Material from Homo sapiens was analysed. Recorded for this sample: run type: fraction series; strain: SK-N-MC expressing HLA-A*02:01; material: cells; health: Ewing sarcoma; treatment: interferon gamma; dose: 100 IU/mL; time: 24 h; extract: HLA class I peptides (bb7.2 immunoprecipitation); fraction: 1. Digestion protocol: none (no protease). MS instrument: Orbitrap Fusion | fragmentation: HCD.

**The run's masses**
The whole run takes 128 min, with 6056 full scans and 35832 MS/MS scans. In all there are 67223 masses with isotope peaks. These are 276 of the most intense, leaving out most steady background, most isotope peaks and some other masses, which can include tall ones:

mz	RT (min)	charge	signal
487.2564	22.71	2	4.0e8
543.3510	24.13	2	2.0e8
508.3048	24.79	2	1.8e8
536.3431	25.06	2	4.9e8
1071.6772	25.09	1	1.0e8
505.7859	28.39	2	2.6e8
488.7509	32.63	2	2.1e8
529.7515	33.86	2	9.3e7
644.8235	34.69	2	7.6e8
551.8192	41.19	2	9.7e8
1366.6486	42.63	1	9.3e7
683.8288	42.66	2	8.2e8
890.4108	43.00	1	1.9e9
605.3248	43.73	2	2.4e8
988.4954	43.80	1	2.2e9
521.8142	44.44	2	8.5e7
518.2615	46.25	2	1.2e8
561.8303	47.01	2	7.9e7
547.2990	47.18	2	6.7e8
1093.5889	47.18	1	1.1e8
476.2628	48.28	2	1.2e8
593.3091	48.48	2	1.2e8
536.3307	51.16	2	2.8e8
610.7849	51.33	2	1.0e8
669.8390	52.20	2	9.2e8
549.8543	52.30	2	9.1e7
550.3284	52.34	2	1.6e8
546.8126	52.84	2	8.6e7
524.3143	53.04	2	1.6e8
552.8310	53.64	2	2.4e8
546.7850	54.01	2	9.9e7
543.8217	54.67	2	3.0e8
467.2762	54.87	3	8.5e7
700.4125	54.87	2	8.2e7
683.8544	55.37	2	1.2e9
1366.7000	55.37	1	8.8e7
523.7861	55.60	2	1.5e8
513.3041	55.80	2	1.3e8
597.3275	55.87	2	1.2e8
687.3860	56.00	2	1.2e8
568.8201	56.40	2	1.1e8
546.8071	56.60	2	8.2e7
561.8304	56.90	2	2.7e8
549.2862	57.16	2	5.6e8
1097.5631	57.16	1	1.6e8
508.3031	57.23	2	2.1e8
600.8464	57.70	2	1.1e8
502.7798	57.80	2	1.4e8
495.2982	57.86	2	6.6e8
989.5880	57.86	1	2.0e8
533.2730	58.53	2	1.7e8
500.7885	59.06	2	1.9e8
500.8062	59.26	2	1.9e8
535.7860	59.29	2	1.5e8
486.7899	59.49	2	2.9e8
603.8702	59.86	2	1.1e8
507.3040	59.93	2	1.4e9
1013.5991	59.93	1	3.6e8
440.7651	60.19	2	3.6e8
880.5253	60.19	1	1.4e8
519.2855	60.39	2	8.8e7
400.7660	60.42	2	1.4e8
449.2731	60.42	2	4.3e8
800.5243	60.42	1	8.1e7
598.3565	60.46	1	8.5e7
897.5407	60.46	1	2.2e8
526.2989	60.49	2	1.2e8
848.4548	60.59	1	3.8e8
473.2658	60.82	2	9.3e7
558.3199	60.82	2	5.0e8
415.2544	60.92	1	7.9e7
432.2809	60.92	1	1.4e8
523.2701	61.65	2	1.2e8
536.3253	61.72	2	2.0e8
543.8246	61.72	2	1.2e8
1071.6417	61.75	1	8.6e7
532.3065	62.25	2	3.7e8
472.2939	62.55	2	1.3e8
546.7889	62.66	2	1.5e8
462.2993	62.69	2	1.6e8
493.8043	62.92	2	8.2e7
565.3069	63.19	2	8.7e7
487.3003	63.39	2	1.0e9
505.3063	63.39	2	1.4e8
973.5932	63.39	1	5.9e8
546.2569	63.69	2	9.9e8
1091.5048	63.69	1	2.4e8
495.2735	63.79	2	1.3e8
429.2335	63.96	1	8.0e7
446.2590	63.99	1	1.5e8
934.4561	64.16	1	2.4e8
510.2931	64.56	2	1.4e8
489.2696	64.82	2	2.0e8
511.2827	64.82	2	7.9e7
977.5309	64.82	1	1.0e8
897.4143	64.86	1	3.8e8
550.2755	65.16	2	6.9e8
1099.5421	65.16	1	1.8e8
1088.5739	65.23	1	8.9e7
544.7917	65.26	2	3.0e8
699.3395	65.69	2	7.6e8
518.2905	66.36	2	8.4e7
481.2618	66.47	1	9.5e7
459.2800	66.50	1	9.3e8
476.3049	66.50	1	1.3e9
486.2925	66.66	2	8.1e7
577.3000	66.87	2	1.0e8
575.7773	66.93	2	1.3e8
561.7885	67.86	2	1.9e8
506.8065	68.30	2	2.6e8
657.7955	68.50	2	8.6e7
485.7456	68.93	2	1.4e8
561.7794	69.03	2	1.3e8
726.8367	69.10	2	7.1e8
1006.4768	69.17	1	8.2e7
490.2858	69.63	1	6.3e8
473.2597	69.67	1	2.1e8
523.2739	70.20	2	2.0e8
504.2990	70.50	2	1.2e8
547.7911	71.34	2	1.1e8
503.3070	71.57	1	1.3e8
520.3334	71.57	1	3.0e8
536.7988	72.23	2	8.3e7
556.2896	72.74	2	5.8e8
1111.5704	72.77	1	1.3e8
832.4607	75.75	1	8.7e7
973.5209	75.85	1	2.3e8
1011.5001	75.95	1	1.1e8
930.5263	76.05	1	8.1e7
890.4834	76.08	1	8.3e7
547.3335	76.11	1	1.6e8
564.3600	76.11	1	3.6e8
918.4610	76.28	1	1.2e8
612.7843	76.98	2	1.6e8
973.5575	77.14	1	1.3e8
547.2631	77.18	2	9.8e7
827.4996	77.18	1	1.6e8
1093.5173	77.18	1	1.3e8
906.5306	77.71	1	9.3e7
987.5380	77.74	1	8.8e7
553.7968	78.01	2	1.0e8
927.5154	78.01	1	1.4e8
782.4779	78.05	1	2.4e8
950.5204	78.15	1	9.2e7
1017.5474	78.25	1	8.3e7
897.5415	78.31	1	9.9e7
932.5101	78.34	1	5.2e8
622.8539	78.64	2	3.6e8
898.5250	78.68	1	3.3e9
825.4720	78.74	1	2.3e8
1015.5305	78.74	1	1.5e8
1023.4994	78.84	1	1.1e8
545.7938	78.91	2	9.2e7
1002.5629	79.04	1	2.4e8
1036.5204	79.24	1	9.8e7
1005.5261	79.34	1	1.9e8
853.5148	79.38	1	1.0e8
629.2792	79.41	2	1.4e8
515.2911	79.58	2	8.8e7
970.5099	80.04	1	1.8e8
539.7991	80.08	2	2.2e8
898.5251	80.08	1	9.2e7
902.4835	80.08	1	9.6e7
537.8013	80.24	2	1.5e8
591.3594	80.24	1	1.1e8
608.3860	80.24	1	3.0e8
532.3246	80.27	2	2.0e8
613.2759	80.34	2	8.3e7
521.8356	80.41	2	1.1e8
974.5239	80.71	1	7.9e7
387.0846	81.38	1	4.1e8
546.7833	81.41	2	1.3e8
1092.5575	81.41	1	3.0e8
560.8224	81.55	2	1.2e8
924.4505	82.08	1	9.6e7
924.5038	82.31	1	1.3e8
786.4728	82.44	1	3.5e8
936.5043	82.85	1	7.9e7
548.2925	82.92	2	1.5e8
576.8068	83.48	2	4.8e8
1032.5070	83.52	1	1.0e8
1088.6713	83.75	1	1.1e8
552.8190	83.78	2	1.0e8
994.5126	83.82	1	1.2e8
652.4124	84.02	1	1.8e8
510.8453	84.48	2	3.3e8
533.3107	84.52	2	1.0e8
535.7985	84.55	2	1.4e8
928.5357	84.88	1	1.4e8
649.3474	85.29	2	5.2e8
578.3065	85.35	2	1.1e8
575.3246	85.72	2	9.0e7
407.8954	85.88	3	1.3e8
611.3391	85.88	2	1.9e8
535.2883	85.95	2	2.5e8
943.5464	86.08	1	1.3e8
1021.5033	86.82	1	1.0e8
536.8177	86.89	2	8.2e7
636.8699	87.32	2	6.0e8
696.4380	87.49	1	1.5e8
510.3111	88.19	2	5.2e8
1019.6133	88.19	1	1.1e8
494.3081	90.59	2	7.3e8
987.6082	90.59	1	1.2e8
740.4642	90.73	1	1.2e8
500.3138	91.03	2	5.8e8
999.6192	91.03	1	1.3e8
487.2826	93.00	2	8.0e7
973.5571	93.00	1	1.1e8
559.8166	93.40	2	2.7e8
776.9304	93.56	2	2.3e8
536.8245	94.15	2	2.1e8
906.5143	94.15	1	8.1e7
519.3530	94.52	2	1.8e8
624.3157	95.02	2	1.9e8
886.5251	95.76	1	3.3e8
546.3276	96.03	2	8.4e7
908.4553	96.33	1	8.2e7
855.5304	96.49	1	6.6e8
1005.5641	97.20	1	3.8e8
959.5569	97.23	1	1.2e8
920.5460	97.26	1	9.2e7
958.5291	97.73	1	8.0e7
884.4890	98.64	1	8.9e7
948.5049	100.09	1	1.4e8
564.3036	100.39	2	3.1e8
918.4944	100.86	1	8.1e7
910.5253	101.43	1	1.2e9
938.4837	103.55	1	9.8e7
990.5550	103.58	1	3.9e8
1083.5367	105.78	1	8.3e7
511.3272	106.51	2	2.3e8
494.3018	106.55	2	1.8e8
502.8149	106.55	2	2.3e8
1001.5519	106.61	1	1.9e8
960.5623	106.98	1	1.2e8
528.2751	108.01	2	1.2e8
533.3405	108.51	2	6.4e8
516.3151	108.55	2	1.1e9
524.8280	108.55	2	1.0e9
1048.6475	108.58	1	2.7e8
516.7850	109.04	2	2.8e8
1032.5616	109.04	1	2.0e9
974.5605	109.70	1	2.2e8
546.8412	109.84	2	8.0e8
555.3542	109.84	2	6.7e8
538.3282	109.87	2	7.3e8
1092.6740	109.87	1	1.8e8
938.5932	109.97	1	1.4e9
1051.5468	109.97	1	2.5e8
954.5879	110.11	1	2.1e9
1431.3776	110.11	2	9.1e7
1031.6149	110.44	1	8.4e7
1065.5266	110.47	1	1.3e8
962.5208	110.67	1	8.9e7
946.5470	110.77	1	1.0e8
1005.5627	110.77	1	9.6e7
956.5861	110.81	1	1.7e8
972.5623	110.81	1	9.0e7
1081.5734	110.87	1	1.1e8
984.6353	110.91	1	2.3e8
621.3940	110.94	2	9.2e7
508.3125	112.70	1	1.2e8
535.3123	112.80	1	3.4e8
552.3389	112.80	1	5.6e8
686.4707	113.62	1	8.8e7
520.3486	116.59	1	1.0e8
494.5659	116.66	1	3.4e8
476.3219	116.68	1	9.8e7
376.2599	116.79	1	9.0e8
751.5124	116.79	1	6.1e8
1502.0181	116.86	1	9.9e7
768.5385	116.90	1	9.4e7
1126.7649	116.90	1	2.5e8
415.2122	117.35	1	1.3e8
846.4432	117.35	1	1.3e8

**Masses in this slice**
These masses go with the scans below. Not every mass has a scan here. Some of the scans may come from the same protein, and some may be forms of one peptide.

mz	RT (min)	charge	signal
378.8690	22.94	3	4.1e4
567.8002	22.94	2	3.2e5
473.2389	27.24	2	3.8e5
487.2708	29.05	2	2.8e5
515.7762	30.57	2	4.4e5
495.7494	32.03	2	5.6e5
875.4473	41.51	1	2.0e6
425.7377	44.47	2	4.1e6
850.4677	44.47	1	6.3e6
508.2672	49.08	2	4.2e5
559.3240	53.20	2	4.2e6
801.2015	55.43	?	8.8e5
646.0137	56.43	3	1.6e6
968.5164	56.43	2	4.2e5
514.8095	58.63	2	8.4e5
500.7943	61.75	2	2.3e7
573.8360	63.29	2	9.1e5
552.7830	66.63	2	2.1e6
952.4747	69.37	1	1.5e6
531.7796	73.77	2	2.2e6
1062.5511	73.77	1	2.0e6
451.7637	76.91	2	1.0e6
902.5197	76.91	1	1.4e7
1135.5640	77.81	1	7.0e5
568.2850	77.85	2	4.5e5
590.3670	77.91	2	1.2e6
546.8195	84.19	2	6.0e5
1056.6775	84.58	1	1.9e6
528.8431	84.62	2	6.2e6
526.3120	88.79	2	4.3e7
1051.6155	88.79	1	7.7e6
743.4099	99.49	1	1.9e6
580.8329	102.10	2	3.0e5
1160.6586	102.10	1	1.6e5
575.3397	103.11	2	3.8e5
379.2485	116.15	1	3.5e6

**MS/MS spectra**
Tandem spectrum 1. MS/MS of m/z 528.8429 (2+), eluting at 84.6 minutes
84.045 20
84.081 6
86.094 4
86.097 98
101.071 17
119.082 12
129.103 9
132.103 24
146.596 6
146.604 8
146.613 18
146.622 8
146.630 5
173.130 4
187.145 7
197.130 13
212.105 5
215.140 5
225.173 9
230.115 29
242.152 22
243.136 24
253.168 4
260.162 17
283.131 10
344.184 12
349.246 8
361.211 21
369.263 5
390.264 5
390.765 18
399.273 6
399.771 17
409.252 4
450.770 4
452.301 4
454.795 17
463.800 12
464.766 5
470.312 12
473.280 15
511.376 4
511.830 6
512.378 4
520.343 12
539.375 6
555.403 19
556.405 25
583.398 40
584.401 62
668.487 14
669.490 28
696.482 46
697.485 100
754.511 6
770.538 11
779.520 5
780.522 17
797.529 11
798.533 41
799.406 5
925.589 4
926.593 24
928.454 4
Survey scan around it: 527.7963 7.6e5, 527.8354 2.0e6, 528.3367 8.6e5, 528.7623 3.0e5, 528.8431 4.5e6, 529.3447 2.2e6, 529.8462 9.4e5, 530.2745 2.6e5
Ions assigned: 132.103 = y1 +L; 260.162 = y2 +Q; 361.211 = y3 +T; 369.263 = b3 +RLV; 470.312 = b4 +T; 583.398 = b5 +L; 696.482 = b6 +I; 797.529 = b7 +T; 399.273 = b7(2+); 925.589 = b8 +Q; 242.152 = y2-H2O; 243.136 = y2-NH3; 344.184 = y3-NH3; 253.168 = b2-NH3; 452.301 = b4-H2O; 779.520 = b7-H2O; 390.264 = b7-H2O(2+); 555.403 = a5; 668.487 = a6; 84.045 = Imm-Q-NH3; 86.097 = Imm-L/I; 101.071 = Imm-Q
Shortlist: {"RLVTLITQL": 0.99}
From: B-cell receptor-associated protein 29 (BCAP29, Q9UHQ4)

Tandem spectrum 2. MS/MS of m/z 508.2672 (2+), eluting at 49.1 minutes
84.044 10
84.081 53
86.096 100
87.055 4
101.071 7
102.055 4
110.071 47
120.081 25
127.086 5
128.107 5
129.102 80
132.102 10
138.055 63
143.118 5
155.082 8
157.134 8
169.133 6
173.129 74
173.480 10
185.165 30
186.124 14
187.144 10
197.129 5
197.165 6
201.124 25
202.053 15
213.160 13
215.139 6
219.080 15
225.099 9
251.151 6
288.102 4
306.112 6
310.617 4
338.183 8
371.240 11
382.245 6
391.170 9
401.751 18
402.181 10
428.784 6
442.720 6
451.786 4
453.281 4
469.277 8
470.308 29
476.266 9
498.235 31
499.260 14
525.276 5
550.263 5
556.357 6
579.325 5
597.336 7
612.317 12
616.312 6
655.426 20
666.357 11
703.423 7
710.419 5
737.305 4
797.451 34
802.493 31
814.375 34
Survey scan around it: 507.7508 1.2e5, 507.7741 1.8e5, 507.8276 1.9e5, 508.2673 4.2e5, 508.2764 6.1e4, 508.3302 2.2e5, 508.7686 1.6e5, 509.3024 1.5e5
Ions assigned: 132.102 = y1 +I; 382.245 = y3 +HL; 469.277 = y4 +S; 597.336 = y5 +Q; 710.419 = y6 +L; 797.451 = y7 +S; 219.080 = b2 +AM(+15.99); 306.112 = b3 +S; 442.720 = b8(2+); 579.325 = y5-H2O; 155.082 = b2-CH4SO; 288.102 = b3-H2O; 476.266 = prec-CH4SO(2+); 499.260 = prec-H2O(2+); 338.183 = int SHL; 84.044 = Imm-Q-NH3; 86.096 = Imm-L/I; 101.071 = Imm-Q; 110.071 = Imm-H
Shortlist: {"AM(+15.99)SLQSHLI": 0.99}
From: Insulin-like growth factor 2 mRNA-binding protein 1 (IGF2BP1, Q9NZI8)

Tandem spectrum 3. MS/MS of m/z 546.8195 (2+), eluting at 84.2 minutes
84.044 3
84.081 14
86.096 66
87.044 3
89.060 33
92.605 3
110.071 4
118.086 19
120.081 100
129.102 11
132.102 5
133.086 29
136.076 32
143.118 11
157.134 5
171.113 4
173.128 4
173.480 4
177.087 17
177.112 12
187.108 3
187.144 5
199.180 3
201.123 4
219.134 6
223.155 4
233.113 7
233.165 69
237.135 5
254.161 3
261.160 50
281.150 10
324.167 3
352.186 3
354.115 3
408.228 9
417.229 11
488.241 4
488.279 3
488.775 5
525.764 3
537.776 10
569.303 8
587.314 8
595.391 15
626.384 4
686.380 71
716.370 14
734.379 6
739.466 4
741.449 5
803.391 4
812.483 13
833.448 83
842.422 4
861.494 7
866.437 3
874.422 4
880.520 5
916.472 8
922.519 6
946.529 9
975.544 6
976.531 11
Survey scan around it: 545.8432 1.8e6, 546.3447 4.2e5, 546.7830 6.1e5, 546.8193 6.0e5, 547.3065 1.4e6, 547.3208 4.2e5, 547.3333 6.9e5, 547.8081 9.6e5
Ions assigned: 118.086 = y1 +V; 281.150 = y2 +Y; 352.186 = y3 +A; 922.519 = y8; 171.113 = b2 +GL; 741.449 = b7; 812.483 = b8 +A; 975.544 = b9 +Y; 488.279 = b9(2+); 143.118 = a2; 84.044 = Imm-E-H2O; 84.081 = Imm-K-NH3; 86.096 = Imm-L/I; 136.076 = Imm-Y
Shortlist: {"GLSEKLLAYV": 0.45}
From: Gem-associated protein 4 (GEMIN4, P57678), if the peptide is right
Looks chimeric with: FLFPRSIDV, charge 2, m/z 547.31; its peaks: 233.113 = y2; 261.160 = b2; 408.228 = b3; 686.380 = y6; 833.448 = y7; 861.494 = b7; 946.529 = y8

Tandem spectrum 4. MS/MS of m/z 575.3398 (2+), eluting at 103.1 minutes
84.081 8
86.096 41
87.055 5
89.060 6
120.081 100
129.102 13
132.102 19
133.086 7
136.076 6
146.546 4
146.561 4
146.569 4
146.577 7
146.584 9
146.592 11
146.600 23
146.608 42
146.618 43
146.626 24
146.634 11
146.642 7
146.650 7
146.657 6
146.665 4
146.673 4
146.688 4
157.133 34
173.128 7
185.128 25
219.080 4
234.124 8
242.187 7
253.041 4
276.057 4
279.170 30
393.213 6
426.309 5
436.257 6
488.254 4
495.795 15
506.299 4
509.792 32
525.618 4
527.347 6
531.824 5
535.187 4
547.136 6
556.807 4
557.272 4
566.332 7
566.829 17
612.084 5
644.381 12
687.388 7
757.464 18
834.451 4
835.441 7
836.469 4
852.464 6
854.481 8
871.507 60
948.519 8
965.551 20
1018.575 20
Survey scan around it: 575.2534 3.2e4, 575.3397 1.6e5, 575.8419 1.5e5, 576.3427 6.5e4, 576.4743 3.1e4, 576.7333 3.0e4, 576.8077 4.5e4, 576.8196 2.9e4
Ions assigned: 132.102 = y1 +L; 279.170 = y2 +F; 393.213 = y3 +N; 506.299 = y4 +L; 852.464 = y7 +KSM; 965.551 = y8 +L; 185.128 = b2 +AL; 426.309 = b4 +LK; 644.381 = b6 +SM; 757.464 = b7 +L; 871.507 = b8 +N; 436.257 = b8(2+); 1018.575 = b9 +F; 509.792 = b9(2+); 834.451 = y7-H2O; 835.441 = y7-NH3; 948.519 = y8-NH3; 854.481 = b8-NH3; 157.133 = a2; 566.332 = prec-H2O(2+); 566.829 = prec-NH3(2+); 219.080 = int SM; 242.187 = int LK; 84.081 = Imm-K-NH3; 86.096 = Imm-L/I; 87.055 = Imm-N; 120.081 = Imm-F
Shortlist: {"ALLKSMLNFL": 0.99}
From: E3 ubiquitin-protein ligase HUWE1 (HUWE1, Q7Z6Z7)

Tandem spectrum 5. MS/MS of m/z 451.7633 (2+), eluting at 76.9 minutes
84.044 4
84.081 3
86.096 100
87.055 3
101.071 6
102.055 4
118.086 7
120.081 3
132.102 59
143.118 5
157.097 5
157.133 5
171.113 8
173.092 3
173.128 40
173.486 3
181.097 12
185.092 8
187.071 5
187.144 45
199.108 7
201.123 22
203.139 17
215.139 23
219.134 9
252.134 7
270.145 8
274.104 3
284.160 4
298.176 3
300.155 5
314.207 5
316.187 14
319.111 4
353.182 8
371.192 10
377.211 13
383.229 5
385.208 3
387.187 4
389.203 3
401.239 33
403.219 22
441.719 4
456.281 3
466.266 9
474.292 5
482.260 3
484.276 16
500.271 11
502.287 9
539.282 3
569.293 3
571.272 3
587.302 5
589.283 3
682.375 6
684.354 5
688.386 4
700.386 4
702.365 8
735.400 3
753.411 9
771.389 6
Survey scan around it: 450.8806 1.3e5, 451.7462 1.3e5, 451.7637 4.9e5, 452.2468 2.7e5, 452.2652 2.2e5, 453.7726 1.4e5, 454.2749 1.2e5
Ions assigned: 132.102 = y1 +L; 203.139 = y2 +A; 401.239 = y4 +PT; 688.386 = y7 +SSI; 215.139 = b2 +TL; 389.203 = b4 +SS; 502.287 = b5 +I; 700.386 = b7 +PT; 383.229 = y4-H2O; 284.160 = b3-H2O; 371.192 = b4-H2O; 484.276 = b5-H2O; 682.375 = b7-H2O; 753.411 = b8-H2O; 187.144 = a2; 474.292 = a5; 171.113 = int PT-CO; 173.092 = int TA; 173.128 = int LS-CO; 181.097 = int PT-H2O; 199.108 = int PT; 201.123 = int LS; 252.134 = int PTA-H2O; 270.145 = int PTA; 298.176 = int SIP; 385.208 = int SSIP; 86.096 = Imm-L/I
Shortlist: {"TLSSIPTAL": 0.90}
From: E3 ubiquitin-protein ligase HUWE1 (HUWE1, Q7Z6Z7)

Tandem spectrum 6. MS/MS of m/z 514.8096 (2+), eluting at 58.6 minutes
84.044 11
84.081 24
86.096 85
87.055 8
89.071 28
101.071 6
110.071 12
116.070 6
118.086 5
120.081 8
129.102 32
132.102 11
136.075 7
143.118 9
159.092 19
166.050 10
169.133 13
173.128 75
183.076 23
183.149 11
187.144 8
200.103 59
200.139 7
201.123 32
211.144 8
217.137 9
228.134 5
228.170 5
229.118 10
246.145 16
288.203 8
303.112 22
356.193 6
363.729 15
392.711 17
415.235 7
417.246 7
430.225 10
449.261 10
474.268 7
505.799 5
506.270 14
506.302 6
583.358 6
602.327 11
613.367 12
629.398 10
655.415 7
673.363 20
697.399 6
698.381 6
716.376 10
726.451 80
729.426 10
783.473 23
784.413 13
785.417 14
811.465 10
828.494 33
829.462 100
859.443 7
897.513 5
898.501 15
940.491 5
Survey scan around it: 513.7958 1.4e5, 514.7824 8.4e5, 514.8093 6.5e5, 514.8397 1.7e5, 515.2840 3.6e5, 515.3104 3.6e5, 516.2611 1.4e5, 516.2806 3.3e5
Ions assigned: 132.102 = y1 +L; 246.145 = y2 +N; 729.426 = y6; 828.494 = y7 +V; 201.123 = b2 +SI; 655.415 = b6; 783.473 = b7 +Q; 897.513 = b8 +N; 449.261 = b8(2+); 228.134 = y2-H2O; 229.118 = y2-NH3; 356.193 = y3-H2O; 811.465 = y7-NH3; 173.128 = a2; 505.799 = prec-H2O(2+); 84.044 = Imm-Q-NH3; 84.081 = Imm-K-NH3; 86.096 = Imm-L/I; 87.055 = Imm-N; 101.071 = Imm-Q; 506.302 = prec-H2O(2+) 13C
Shortlist: {"SIVKNLQNL": 0.99}
From: Cholecystokinin (CCK, P06307)
Looks chimeric with: AQCPIVERL, charge 2, m/z 514.78; its peaks: 200.103 = b2; 288.203 = y2; 303.112 = b3; 417.246 = y3; 629.398 = y5; 726.451 = y6; 829.462 = y7

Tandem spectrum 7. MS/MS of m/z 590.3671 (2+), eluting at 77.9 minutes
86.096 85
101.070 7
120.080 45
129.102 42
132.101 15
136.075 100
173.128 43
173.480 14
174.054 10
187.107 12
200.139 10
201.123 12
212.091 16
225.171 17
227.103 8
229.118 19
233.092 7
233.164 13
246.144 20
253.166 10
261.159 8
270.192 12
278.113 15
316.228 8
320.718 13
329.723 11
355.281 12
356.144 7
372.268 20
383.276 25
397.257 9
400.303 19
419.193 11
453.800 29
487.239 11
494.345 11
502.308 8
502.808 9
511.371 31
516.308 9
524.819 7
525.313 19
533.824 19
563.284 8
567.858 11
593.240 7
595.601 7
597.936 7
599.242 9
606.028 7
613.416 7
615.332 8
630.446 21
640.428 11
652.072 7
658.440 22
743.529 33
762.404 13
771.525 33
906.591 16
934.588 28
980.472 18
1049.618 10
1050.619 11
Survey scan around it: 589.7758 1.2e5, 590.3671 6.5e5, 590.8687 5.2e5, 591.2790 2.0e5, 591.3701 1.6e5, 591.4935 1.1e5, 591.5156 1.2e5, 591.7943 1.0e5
Ions assigned: 132.101 = y1 +I; 246.144 = y2 +N; 270.192 = b2 +RL; 383.276 = b3 +I; 511.371 = b4 +K; 658.440 = b5 +F; 329.723 = b5(2+); 771.525 = b6 +I; 934.588 = b7 +Y; 524.819 = b8(2+) +N; 229.118 = y2-NH3; 253.166 = b2-NH3; 494.345 = b4-NH3; 640.428 = b5-H2O; 320.718 = b5-H2O(2+); 516.308 = b8-NH3(2+); 355.281 = a3; 630.446 = a5; 743.529 = a6; 906.591 = a7; 233.164 = int FI-CO; 261.159 = int FI; 278.113 = int YN; 86.096 = Imm-L/I; 120.080 = Imm-F; 136.075 = Imm-Y
Shortlist: {"RLIKFIYNI": 0.99}
From: Autophagy-related protein 9A (ATG9A, Q7Z3C6)

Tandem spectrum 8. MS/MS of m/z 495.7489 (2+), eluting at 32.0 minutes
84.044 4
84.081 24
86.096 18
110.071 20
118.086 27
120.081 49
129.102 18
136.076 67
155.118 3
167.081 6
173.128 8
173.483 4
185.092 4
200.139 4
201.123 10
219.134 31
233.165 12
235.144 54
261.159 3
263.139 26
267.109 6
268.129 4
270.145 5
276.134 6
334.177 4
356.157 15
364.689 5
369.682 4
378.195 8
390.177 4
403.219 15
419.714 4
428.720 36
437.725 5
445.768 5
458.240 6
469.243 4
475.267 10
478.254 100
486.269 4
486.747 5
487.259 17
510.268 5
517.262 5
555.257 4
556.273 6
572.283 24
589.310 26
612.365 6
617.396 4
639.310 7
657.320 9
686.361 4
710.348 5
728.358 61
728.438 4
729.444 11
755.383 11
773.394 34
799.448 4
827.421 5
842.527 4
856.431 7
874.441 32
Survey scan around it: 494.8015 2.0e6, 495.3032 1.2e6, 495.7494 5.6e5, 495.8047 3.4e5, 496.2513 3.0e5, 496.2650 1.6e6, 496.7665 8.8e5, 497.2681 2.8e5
Ions assigned: 356.157 = y3 +HEA; 469.243 = y4 +I; 556.273 = y5 +S; 657.320 = y6 +T; 728.358 = y7 +A; 827.421 = y8 +V; 263.139 = b2 +YV; 334.177 = b3 +A; 639.310 = y6-H2O; 710.348 = y7-H2O; 235.144 = a2; 486.747 = prec-H2O(2+); 84.044 = Imm-E-H2O; 86.096 = Imm-L/I; 110.071 = Imm-H; 136.076 = Imm-Y
Shortlist: {"YVATSIHEA": 0.99}
From: Aspartate aminotransferase, cytoplasmic (GOT1, P17174)

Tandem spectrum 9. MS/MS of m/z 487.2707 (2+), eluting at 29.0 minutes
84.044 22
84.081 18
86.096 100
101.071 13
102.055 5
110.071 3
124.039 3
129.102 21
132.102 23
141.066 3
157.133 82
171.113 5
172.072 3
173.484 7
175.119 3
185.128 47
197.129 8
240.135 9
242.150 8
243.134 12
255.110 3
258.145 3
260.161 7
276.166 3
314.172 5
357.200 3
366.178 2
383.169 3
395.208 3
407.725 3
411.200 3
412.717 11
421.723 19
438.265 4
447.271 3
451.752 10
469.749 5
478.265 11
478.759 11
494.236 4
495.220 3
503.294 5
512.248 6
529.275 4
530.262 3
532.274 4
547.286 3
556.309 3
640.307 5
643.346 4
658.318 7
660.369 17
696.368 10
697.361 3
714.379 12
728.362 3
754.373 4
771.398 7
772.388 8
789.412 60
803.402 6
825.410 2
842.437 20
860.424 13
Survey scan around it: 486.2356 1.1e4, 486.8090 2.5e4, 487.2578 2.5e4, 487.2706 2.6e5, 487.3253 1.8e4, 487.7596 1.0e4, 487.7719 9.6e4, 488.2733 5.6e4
Ions assigned: 132.102 = y1 +L; 260.161 = y2 +Q; 532.274 = y5 +NGT; 660.369 = y6 +K; 789.412 = y7 +E; 395.208 = y7(2+); 451.752 = y8(2+) +L; 185.128 = b2 +AL; 314.172 = b3 +E; 556.309 = b5 +KN; 714.379 = b7 +GT; 842.437 = b8 +Q; 421.723 = b8(2+); 242.150 = y2-H2O; 243.134 = y2-NH3; 643.346 = y6-NH3; 771.398 = y7-H2O; 772.388 = y7-NH3; 696.368 = b7-H2O; 825.410 = b8-NH3; 412.717 = b8-H2O(2+); 157.133 = a2; 478.265 = prec-H2O(2+); 478.759 = prec-NH3(2+); 172.072 = int NG; 240.135 = int EK-H2O; 258.145 = int EK; 84.044 = Imm-E-H2O; 84.081 = Imm-K-NH3; 86.096 = Imm-L/I; 101.071 = Imm-Q; 102.055 = Imm-E
Shortlist: {"ALEKNGTQL": 0.99}
From: Tyrosyl-DNA phosphodiesterase 1 (TDP1, Q9NUW8)

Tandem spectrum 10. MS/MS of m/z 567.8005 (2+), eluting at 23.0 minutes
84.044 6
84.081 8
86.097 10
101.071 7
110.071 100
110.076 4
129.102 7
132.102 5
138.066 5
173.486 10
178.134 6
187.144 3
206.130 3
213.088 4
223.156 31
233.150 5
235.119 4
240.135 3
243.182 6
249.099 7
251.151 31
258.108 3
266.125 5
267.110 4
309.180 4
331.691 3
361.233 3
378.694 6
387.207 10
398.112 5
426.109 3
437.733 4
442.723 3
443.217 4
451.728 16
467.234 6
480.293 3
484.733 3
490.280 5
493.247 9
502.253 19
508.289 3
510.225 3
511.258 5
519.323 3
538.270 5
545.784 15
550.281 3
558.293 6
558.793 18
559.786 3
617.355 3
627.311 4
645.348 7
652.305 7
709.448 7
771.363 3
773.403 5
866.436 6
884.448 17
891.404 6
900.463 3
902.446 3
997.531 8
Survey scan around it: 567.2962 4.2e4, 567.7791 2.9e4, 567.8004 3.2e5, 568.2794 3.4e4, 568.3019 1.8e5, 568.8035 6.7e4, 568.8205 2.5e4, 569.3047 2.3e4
Ions assigned: 132.102 = y1 +I; 233.150 = y2 +T; 627.311 = y5 +HQE; 884.448 = y7 +KE; 997.531 = y8 +L; 251.151 = b2 +HL; 508.289 = b4 +KE; 645.348 = b5 +H; 773.403 = b6 +Q; 387.207 = b6(2+); 902.446 = b7 +E; 451.728 = b7(2+); 502.253 = b8(2+) +T; 866.436 = y7-H2O; 361.233 = b3-H2O; 490.280 = b4-H2O; 378.694 = b6-NH3(2+); 443.217 = b7-NH3(2+); 493.247 = b8-H2O(2+); 223.156 = a2; 480.293 = a4; 617.355 = a5; 558.793 = prec-H2O(2+); 249.099 = int EH-H2O; 258.108 = int QE; 266.125 = int HQ; 267.110 = int EH; 84.044 = Imm-E-H2O; 84.081 = Imm-K-NH3; 86.097 = Imm-L/I; 101.071 = Imm-Q; 110.071 = Imm-H
Shortlist: {"HLKEHQETI": 0.99}
From: Centromere-associated protein E (CENPE, Q02224)

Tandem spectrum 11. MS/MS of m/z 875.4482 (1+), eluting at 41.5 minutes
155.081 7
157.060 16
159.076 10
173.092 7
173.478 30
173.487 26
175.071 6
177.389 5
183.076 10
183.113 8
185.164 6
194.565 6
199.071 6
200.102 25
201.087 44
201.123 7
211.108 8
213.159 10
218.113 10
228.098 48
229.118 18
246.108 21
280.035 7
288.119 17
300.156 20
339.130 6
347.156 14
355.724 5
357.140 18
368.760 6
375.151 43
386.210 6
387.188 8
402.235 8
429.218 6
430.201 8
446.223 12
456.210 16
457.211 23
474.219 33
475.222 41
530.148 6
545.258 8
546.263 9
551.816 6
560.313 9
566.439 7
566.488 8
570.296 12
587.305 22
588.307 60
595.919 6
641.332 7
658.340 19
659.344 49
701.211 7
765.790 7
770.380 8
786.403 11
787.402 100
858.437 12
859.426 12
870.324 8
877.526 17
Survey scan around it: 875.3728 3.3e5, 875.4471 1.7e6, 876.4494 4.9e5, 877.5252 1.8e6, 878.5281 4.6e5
Ions assigned: 218.113 = y2 +QA; 402.235 = y4 +IA; 175.071 = b2 +SS; 246.108 = b3 +A; 375.151 = b4 +E; 474.219 = b5 +V; 587.305 = b6 +I; 658.340 = b7 +A; 786.403 = b8 +Q; 200.102 = y2-H2O; 357.140 = b4-H2O; 456.210 = b5-H2O; 347.156 = a4; 446.223 = a5; 288.119 = int SAE; 300.156 = int AEV; 387.188 = int SAEV
Shortlist: {"SSAEVIAQA": 0.99}
From: Dihydropyrimidinase-related protein 2 (DPYSL2, Q16555)

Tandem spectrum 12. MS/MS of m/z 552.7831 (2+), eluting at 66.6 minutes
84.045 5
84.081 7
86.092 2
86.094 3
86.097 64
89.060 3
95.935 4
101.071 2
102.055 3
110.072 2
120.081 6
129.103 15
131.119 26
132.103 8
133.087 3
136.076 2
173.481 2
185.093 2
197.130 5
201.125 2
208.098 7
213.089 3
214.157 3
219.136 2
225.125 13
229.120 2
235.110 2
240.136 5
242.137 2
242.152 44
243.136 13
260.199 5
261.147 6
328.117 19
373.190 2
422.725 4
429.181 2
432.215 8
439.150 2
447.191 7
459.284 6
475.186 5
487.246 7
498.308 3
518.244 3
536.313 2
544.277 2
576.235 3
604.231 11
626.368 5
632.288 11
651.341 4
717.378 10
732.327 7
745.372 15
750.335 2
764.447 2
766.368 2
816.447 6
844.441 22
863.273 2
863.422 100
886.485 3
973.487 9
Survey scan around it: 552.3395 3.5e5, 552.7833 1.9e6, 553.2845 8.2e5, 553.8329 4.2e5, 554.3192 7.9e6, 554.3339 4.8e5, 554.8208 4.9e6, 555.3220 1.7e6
Ions assigned: 132.103 = y1 +L; 260.199 = y2 +K; 536.313 = y4 +FE; 651.341 = y5 +D; 766.368 = y6 +D; 863.422 = y7 +P; 432.215 = y7(2+); 242.152 = b2 +LQ; 225.125 = b2-NH3; 214.157 = a2; 544.277 = prec-NH3(2+); 185.093 = int PD-CO; 213.089 = int PD; 328.117 = int PDD; 475.186 = int PDDF; 604.231 = int PDDFE; 732.327 = int PDDFEK; 84.045 = Imm-E-H2O; 84.081 = Imm-K-NH3; 86.097 = Imm-L/I; 101.071 = Imm-Q; 102.055 = Imm-E; 120.081 = Imm-F
Shortlist: {"LQPDDFEKL": 0.99}
From: Alpha-protein kinase 1 (ALPK1, Q96QP1)
Looks chimeric with: RTMENLVEL, charge 2, m/z 552.79; its peaks: 261.147 = y2; 518.244 = b4; 632.288 = b5; 745.372 = b6; 844.441 = b7; 973.487 = b8

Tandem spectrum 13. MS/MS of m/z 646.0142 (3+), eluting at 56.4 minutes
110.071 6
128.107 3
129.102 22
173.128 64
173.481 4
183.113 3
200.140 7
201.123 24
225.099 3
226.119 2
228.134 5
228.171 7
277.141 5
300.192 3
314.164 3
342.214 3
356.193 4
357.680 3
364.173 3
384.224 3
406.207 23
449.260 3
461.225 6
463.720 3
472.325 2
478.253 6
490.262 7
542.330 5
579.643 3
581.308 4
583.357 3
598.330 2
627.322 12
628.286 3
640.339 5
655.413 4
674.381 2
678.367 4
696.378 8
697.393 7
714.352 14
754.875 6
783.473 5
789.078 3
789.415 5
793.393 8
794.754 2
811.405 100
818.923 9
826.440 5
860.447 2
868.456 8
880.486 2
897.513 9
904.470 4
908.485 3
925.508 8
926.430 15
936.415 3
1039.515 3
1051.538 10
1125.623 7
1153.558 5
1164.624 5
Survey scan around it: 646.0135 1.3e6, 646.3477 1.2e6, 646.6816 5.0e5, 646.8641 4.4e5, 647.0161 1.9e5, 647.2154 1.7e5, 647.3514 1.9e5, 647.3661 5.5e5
Against scan 6, the neutral mass is about 907.42 Da heavier. The peaks in common include scan 6's b2, b6, b7, b8 and b8(2+). Shifted by that mass: that scan's y1 to 1039.515 (y9 here), y2 to 1153.558 (y10 here).
Ions assigned: 490.262 = y4; 627.322 = y5 +H; 314.164 = y5(2+); 714.352 = y6 +S; 357.680 = y6(2+); 811.405 = y7 +P; 406.207 = y7(2+); 926.430 = y8 +D; 463.720 = y8(2+); 1039.515 = y9 +L; 1153.558 = y10 +N; 754.875 = y13(2+) +NLQ; 818.923 = y14(2+) +K; 868.456 = y15(2+) +V; 201.123 = b2 +SI; 300.192 = b3 +V; 542.330 = b5 +KN; 655.413 = b6 +L; 783.473 = b7 +Q; 897.513 = b8 +N; 449.260 = b8(2+); 1125.623 = b10 +LD; 793.393 = y7-H2O; 183.113 = b2-H2O; 880.486 = b8-NH3; 173.128 = a2; 640.339 = prec-NH3(3+); 200.140 = int NL-CO; 225.099 = int SH; 228.134 = int NL; 228.171 = int VK; 342.214 = int VKN; 356.193 = int NLQ; 478.253 = int PSHR; 678.367 = int PSHRIS; 110.071 = Imm-H
Shortlist: {"SIVKNLQNLDPSHRISD": 0.99}
From: Cholecystokinin (CCK, P06307)

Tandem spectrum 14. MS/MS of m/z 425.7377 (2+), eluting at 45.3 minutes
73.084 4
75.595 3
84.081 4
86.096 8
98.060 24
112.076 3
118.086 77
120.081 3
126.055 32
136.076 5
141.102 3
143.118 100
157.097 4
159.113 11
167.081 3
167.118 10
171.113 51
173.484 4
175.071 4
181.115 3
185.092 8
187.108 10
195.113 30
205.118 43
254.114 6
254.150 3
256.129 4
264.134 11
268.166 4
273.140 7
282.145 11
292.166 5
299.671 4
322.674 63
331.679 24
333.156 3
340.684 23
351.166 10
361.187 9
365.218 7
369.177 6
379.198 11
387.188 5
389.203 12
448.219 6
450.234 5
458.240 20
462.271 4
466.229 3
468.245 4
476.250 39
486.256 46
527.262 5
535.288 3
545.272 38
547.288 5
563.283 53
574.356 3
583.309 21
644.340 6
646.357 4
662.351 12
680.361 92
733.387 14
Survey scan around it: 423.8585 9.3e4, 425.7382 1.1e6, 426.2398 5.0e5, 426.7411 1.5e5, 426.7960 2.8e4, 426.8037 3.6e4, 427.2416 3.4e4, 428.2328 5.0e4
Ions assigned: 118.086 = y1 +V; 205.118 = y2 +S; 389.203 = y4 +PS; 486.256 = y5 +P; 583.309 = y6 +P; 680.361 = y7 +P; 171.113 = b2 +AV; 268.166 = b3 +P; 365.218 = b4 +P; 462.271 = b5 +P; 646.357 = b7 +PS; 733.387 = b8 +S; 187.108 = y2-H2O; 468.245 = y5-H2O; 662.351 = y7-H2O; 143.118 = a2; 157.097 = int PS-CO; 167.081 = int PS-H2O; 167.118 = int PP-CO; 175.071 = int SS; 185.092 = int PS; 195.113 = int PP; 264.134 = int PPS-H2O; 282.145 = int PPS; 292.166 = int PPP; 369.177 = int PPSS; 379.198 = int PPPS; 466.229 = int PPPSS; 476.250 = int PPPPS; 563.283 = int PPPPSS
Shortlist: {"AVPPPPSSV": 0.99}
From: Insulin-like growth factor 2 mRNA-binding protein 1 (IGF2BP1, Q9NZI8)

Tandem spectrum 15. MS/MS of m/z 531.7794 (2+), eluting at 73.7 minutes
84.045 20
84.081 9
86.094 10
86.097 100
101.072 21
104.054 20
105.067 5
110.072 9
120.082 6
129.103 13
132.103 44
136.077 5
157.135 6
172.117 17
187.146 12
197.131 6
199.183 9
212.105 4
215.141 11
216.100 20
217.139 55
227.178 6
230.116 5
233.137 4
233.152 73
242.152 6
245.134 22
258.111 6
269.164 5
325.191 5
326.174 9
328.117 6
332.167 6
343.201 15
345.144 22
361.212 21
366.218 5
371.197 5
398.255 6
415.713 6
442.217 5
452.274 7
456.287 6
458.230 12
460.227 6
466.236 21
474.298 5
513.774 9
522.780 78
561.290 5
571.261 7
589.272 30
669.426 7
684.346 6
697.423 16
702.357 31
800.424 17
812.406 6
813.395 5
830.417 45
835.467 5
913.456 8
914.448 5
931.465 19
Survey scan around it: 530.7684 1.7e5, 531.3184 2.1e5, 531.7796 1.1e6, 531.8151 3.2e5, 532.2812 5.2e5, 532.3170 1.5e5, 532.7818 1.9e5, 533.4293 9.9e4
Ions assigned: 132.103 = y1 +L; 233.152 = y2 +T; 361.212 = y3 +Q; 474.298 = y4 +I; 245.134 = b2 +ML; 332.167 = b3 +S; 460.227 = b4 +Q; 589.272 = b5 +E; 702.357 = b6 +I; 830.417 = b7 +Q; 931.465 = b8 +T; 215.141 = y2-H2O; 343.201 = y3-H2O; 456.287 = y4-H2O; 800.424 = y7-H2O; 442.217 = b4-H2O; 571.261 = b5-H2O; 684.346 = b6-H2O; 812.406 = b7-H2O; 813.395 = b7-NH3; 913.456 = b8-H2O; 217.139 = a2; 522.780 = prec-H2O(2+); 212.105 = int QT-H2O; 216.100 = int SQ; 230.116 = int QT; 242.152 = int IQ; 258.111 = int QE; 345.144 = int SQE; 371.197 = int QEI; 458.230 = int LSQE; 84.045 = Imm-E-H2O; 86.097 = Imm-L/I; 101.072 = Imm-Q; 104.054 = Imm-M
Shortlist: {"MLSQEIQTL": 0.99}
From: Fasciculation and elongation protein zeta-2 (FEZ2, Q9UHY8)

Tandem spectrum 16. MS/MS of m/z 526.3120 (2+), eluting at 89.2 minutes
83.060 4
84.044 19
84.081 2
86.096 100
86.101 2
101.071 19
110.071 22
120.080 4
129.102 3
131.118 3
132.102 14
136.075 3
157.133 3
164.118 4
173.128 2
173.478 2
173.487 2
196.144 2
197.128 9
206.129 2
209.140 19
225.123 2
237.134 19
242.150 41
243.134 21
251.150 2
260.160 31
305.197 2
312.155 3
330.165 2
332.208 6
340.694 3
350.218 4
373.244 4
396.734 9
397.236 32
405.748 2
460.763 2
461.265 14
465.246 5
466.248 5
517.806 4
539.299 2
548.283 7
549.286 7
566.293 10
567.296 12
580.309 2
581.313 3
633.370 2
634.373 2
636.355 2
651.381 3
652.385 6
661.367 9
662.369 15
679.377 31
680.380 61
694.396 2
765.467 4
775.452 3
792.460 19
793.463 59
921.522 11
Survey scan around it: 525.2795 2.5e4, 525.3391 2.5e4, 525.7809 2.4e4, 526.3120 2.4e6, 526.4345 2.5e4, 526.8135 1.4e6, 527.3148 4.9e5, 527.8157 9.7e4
Ions assigned: 132.102 = y1 +L; 260.160 = y2 +Q; 373.244 = y3 +I; 237.134 = b2 +HV; 350.218 = b3 +L; 465.246 = b4 +D; 566.293 = b5 +T; 679.377 = b6 +L; 792.460 = b7 +I; 396.734 = b7(2+); 460.763 = b8(2+) +Q; 242.150 = y2-H2O; 243.134 = y2-NH3; 332.208 = b3-H2O; 548.283 = b5-H2O; 661.367 = b6-H2O; 209.140 = a2; 651.381 = a6; 312.155 = int LDT-H2O; 330.165 = int LDT; 84.044 = Imm-Q-NH3; 86.096 = Imm-L/I; 101.071 = Imm-Q; 110.071 = Imm-H
Shortlist: {"HVLDTLIQL": 0.99}
From: E3 ubiquitin-protein ligase HUWE1 (HUWE1, Q7Z6Z7)

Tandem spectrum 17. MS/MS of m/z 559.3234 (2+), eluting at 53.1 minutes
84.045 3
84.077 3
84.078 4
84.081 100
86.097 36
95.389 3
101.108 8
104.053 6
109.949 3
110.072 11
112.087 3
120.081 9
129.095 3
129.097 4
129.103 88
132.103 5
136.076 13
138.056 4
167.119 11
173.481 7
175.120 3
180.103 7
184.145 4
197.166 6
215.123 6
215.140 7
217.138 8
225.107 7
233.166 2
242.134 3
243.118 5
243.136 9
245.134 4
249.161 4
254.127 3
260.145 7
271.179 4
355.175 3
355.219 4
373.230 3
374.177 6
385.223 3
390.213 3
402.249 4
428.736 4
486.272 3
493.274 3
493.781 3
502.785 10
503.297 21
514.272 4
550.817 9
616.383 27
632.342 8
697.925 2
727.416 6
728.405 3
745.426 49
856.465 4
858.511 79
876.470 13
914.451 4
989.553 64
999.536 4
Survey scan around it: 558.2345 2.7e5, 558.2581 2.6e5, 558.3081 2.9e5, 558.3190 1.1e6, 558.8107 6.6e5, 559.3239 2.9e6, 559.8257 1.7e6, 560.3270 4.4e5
Ions assigned: 132.103 = y1 +L; 402.249 = y3 +NR; 503.297 = y4 +T; 616.383 = y5 +L; 745.426 = y6 +E; 858.511 = y7 +L; 989.553 = y8 +M; 260.145 = b2 +KM; 373.230 = b3 +L; 493.781 = b8(2+); 271.179 = y2-NH3; 385.223 = y3-NH3; 486.272 = y4-NH3; 727.416 = y6-H2O; 728.405 = y6-NH3; 242.134 = b2-H2O; 243.118 = b2-NH3; 355.219 = b3-H2O; 101.108 = a1; 550.817 = prec-NH3(2+); 215.140 = int LT; 217.138 = int ML-CO; 243.136 = int LE; 245.134 = int ML; 374.177 = int MLE; 84.045 = Imm-E-H2O; 84.081 = Imm-K-NH3; 86.097 = Imm-L/I; 104.053 = Imm-M; 112.087 = Imm-R-NH3
Shortlist: {"KMLELTNRL": 0.99}
From: Centromere-associated protein E (CENPE, Q02224)

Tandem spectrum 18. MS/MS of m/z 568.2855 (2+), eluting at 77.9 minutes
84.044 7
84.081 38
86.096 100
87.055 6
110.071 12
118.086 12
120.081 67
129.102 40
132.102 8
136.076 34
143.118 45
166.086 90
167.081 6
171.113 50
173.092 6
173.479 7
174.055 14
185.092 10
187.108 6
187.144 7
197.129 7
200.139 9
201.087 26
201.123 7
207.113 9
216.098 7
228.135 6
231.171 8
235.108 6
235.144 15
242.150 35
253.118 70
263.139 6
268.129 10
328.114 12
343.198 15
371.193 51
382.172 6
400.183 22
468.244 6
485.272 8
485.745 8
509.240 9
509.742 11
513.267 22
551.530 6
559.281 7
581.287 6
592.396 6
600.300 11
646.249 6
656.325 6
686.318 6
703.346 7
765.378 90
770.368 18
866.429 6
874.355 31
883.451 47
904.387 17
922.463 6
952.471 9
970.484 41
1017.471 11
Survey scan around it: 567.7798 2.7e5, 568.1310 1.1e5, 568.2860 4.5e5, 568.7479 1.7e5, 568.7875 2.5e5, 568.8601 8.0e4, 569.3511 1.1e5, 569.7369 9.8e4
Ions assigned: 166.086 = y1 +F; 253.118 = y2 +S; 581.287 = y5 +TNI; 765.378 = y7 +PS; 171.113 = b2 +GL; 242.150 = b3 +A; 371.193 = b4 +E; 468.244 = b5 +P; 656.325 = b7 +ST; 770.368 = b8 +N; 883.451 = b9 +I; 970.484 = b10 +S; 235.108 = y2-H2O; 866.429 = b9-NH3; 952.471 = b10-H2O; 143.118 = a2; 343.198 = a4; 559.281 = prec-H2O(2+); 167.081 = int PS-H2O; 173.092 = int AE-CO; 185.092 = int PS; 200.139 = int NI-CO; 201.087 = int AE; 201.123 = int IS; 216.098 = int TN; 228.135 = int NI; 400.183 = int PSTN; 513.267 = int PSTNI; 600.300 = int PSTNIS; 84.044 = Imm-E-H2O; 86.096 = Imm-L/I; 87.055 = Imm-N; 120.081 = Imm-F
Shortlist: {"GLAEPSTNISF": 0.99}
From: Leucine-rich PPR motif-containing protein, mitochondrial (LRPPRC, P42704)

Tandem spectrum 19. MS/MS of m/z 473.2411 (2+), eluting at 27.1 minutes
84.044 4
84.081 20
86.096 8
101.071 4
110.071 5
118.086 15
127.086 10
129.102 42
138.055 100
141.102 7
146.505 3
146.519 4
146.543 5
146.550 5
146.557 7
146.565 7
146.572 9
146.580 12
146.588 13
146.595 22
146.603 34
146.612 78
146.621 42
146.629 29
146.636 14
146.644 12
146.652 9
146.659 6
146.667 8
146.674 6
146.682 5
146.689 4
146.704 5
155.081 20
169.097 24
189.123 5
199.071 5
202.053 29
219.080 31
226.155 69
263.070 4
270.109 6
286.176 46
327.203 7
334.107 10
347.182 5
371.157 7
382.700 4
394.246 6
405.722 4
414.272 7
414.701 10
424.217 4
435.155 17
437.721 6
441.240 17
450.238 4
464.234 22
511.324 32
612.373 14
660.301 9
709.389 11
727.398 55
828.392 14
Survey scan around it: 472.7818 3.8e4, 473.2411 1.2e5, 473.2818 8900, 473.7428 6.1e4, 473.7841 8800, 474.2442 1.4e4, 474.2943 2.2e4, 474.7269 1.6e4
Ions assigned: 118.086 = y1 +V; 189.123 = y2 +A; 286.176 = y3 +P; 414.272 = y4 +K; 511.324 = y5 +P; 612.373 = y6 +T; 727.398 = y7 +D; 437.721 = y8(2+) +M(+15.99); 219.080 = b2 +AM(+15.99); 334.107 = b3 +D; 435.155 = b4 +T; 660.301 = b6 +PK; 828.392 = b8 +PA; 414.701 = b8(2+); 709.389 = y7-H2O; 405.722 = y8-CH4SO(2+); 155.081 = b2-CH4SO; 270.109 = b3-CH4SO; 371.157 = b4-CH4SO; 441.240 = prec-CH4SO(2+); 464.234 = prec-H2O(2+); 327.203 = int TPK; 394.246 = int PKPA; 84.081 = Imm-K-NH3
Shortlist: {"AM(+15.99)DTPKPAV": 0.99}
From: Proliferation marker protein Ki-67 (MKI67, P46013)

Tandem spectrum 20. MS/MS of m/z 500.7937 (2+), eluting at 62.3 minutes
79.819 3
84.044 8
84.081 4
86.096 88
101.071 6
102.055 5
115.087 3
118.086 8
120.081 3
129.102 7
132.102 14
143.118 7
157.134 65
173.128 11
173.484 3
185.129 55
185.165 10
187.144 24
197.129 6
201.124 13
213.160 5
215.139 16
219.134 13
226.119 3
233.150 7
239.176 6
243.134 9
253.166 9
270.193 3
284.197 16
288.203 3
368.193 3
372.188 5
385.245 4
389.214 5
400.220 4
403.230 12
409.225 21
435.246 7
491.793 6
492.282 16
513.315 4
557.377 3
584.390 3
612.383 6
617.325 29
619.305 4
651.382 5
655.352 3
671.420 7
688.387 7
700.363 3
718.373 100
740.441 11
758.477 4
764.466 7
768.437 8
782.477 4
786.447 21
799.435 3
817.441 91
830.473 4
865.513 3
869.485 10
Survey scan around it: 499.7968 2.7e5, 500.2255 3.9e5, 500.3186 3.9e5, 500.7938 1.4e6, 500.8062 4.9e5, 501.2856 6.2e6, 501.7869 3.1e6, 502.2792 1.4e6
Ions assigned: 132.102 = y1 +L; 786.447 = y7; 215.139 = b2 +TL; 612.383 = b6; 740.441 = b7 +Q; 869.485 = b8 +E; 435.246 = b8(2+); 243.134 = y2-H2O; 655.352 = y6-H2O; 768.437 = y7-H2O; 197.129 = b2-H2O; 187.144 = a2; 584.390 = a6; 491.793 = prec-H2O(2+); 492.282 = prec-NH3(2+); 84.044 = Imm-E-H2O; 86.096 = Imm-L/I; 101.071 = Imm-Q; 102.055 = Imm-E
Shortlist: {"TLLRGAQEL": 0.35}
Looks chimeric with: ALVTDLRDV, charge 2, m/z 501.29; its peaks: 118.086 = y1; 185.129 = b2; 284.197 = b3; 385.245 = b4; 389.214 = y3; 617.325 = y5; 718.373 = y6; 817.441 = y7

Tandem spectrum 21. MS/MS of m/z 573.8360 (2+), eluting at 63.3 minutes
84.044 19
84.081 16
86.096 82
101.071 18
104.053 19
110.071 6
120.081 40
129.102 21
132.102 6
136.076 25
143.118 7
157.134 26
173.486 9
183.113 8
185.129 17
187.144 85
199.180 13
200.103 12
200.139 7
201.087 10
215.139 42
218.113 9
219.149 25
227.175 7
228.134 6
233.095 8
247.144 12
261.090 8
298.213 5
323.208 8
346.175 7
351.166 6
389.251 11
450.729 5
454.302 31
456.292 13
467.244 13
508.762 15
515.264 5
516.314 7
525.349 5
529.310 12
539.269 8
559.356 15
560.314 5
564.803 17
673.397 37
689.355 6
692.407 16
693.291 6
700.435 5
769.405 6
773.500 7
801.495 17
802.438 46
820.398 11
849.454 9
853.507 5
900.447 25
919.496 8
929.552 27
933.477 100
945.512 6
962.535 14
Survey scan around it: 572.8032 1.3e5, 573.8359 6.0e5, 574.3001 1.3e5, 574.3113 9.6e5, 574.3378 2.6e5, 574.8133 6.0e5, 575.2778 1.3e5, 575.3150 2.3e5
Ions assigned: 218.113 = y2 +QA; 346.175 = y3 +Q; 849.454 = y7; 962.535 = y8 +L; 185.129 = b2 +AL; 298.213 = b3 +L; 525.349 = b5 +AR; 801.495 = b7 +YI; 929.552 = b8 +Q; 529.310 = b9(2+) +Q; 200.103 = y2-H2O; 201.087 = y2-NH3; 945.512 = y8-NH3; 157.134 = a2; 773.500 = a7; 84.044 = Imm-Q-NH3; 86.096 = Imm-L/I; 101.071 = Imm-Q; 136.076 = Imm-Y
Shortlist: {"ALLARYIQQA": 0.99}
From: Cholecystokinin (CCK, P06307)
Looks chimeric with: TLMENGITRL, charge 2, m/z 574.31; its peaks: 132.102 = y1; 215.139 = b2; 389.251 = y3; 559.356 = y5; 673.397 = y6; 802.438 = y7; 933.477 = y8

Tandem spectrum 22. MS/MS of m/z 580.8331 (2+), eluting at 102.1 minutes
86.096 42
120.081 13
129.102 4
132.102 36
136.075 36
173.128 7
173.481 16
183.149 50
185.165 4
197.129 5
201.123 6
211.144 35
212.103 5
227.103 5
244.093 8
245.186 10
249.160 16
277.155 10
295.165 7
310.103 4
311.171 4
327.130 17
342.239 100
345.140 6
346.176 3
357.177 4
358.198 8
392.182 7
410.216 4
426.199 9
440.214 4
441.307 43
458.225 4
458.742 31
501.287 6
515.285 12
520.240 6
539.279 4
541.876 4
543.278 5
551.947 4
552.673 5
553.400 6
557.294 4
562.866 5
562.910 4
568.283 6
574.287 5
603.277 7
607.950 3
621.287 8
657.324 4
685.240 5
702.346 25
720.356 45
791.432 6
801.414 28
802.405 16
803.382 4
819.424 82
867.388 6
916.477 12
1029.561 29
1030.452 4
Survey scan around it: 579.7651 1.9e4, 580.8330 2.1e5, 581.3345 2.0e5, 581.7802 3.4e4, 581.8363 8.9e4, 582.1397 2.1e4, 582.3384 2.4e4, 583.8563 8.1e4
Ions assigned: 132.102 = y1 +L; 245.186 = y2 +I; 342.239 = y3 +P; 441.307 = y4 +V; 277.155 = b2 +YL; 392.182 = b3 +D; 520.240 = b4 +Q; 621.287 = b5 +T; 720.356 = b6 +V; 819.424 = b7 +V; 916.477 = b8 +P; 1029.561 = b9 +I; 603.277 = b5-H2O; 702.346 = b6-H2O; 801.414 = b7-H2O; 802.405 = b7-NH3; 249.160 = a2; 791.432 = a7; 173.128 = int TV-CO; 183.149 = int PI-CO; 197.129 = int VP; 201.123 = int TV; 211.144 = int PI; 244.093 = int DQ; 327.130 = int DQT-H2O; 345.140 = int DQT; 357.177 = int LDQ; 458.225 = int LDQT; 86.096 = Imm-L/I; 136.075 = Imm-Y
Shortlist: {"YLDQTVVPIL": 0.99}
From: Protein dpy-30 homolog (DPY30, Q9C005)

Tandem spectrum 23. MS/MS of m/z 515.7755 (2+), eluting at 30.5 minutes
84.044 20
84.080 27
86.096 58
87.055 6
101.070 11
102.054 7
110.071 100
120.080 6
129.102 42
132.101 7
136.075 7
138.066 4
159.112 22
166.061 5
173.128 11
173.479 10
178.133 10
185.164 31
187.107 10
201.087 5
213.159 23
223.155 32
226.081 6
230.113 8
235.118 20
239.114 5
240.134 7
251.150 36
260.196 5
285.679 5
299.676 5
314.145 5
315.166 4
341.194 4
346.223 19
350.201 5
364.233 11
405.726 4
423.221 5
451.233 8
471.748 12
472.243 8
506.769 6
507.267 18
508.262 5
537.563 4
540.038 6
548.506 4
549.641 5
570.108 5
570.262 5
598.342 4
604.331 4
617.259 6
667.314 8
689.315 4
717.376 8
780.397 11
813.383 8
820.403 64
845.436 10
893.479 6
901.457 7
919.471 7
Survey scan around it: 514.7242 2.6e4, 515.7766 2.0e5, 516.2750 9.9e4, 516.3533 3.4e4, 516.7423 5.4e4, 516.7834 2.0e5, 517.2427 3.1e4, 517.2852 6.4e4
Ions assigned: 570.262 = y5; 667.314 = y6 +P; 780.397 = y7 +L; 893.479 = y8 +L; 251.150 = b2 +HL; 364.233 = b3 +L; 598.342 = b5 +PH; 299.676 = b5(2+); 350.201 = b6(2+) +T; 314.145 = y3-H2O; 346.223 = b3-H2O; 341.194 = b6-H2O(2+); 223.155 = a2; 506.769 = prec-H2O(2+); 84.044 = Imm-Q-NH3; 86.096 = Imm-L/I; 87.055 = Imm-N; 101.070 = Imm-Q; 110.071 = Imm-H
Shortlist: {"HLLPHTQNA": 0.99}
From: E3 ubiquitin-protein ligase HUWE1 (HUWE1, Q7Z6Z7)

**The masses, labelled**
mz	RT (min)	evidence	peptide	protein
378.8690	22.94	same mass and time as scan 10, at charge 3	HLKEHQETI	CENPE
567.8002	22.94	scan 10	HLKEHQETI	CENPE
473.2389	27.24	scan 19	AM(+15.99)DTPKPAV	MKI67
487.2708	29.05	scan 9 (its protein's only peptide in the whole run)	ALEKNGTQL	TDP1 (rests on one peptide)
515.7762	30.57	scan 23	HLLPHTQNA	HUWE1
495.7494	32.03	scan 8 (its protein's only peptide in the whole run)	YVATSIHEA	GOT1 (rests on one peptide)
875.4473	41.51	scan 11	SSAEVIAQA	DPYSL2
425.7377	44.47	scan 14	AVPPPPSSV	IGF2BP1
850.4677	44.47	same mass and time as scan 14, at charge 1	AVPPPPSSV	IGF2BP1
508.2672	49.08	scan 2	AM(+15.99)SLQSHLI	IGF2BP1
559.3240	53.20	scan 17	KMLELTNRL	CENPE
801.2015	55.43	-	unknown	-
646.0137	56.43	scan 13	SIVKNLQNLDPSHRISD	CCK
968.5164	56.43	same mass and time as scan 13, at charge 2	SIVKNLQNLDPSHRISD	CCK
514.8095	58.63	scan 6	SIVKNLQNL	CCK
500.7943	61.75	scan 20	TLLRGAQEL (only a guess)	-
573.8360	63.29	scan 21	ALLARYIQQA	CCK
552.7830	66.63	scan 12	LQPDDFEKL	ALPK1
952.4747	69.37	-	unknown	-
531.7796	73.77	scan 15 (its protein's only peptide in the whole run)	MLSQEIQTL	FEZ2 (rests on one peptide)
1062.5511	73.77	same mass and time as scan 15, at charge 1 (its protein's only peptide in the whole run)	MLSQEIQTL	FEZ2 (rests on one peptide)
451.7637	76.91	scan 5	TLSSIPTAL	HUWE1
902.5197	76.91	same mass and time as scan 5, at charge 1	TLSSIPTAL	HUWE1
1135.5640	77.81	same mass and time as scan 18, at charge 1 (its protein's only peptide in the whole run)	GLAEPSTNISF	LRPPRC (rests on one peptide)
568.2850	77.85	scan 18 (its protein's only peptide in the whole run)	GLAEPSTNISF	LRPPRC (rests on one peptide)
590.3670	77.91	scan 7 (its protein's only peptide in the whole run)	RLIKFIYNI	ATG9A (rests on one peptide)
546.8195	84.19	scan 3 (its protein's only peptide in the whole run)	GLSEKLLAYV (only a guess)	GEMIN4, if the peptide is right (rests on one peptide)
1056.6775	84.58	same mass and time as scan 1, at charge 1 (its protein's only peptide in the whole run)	RLVTLITQL	BCAP29 (rests on one peptide)
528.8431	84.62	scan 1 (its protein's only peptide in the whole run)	RLVTLITQL	BCAP29 (rests on one peptide)
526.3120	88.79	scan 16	HVLDTLIQL	HUWE1
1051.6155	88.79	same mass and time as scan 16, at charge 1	HVLDTLIQL	HUWE1
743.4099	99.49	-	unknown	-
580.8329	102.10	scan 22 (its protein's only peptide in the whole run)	YLDQTVVPIL	DPY30 (rests on one peptide)
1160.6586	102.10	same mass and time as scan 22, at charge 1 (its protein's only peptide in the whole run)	YLDQTVVPIL	DPY30 (rests on one peptide)
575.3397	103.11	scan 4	ALLKSMLNFL	HUWE1
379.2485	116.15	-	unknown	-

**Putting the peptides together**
- Scans 2 and 14: 2 peptides of Insulin-like growth factor 2 mRNA-binding protein 1 (IGF2BP1, Q9NZI8). These scans cover residues 357-365 and 382-390 of its 577 residues.
- Scans 4, 5, 16 and 23: 4 peptides of E3 ubiquitin-protein ligase HUWE1 (HUWE1, Q7Z6Z7). These scans cover residues 506-515, 2115-2123, 2640-2648 and 3335-3343 of its 4374 residues.
- Scans 6, 13 and 21: 3 peptides of Cholecystokinin (CCK, P06307). These scans cover residues 60-69 and 78-94 of its 115 residues.
- Scans 10 and 17: 2 peptides of Centromere-associated protein E (CENPE, Q02224). These scans cover residues 1243-1251 and 1570-1578 of its 2701 residues.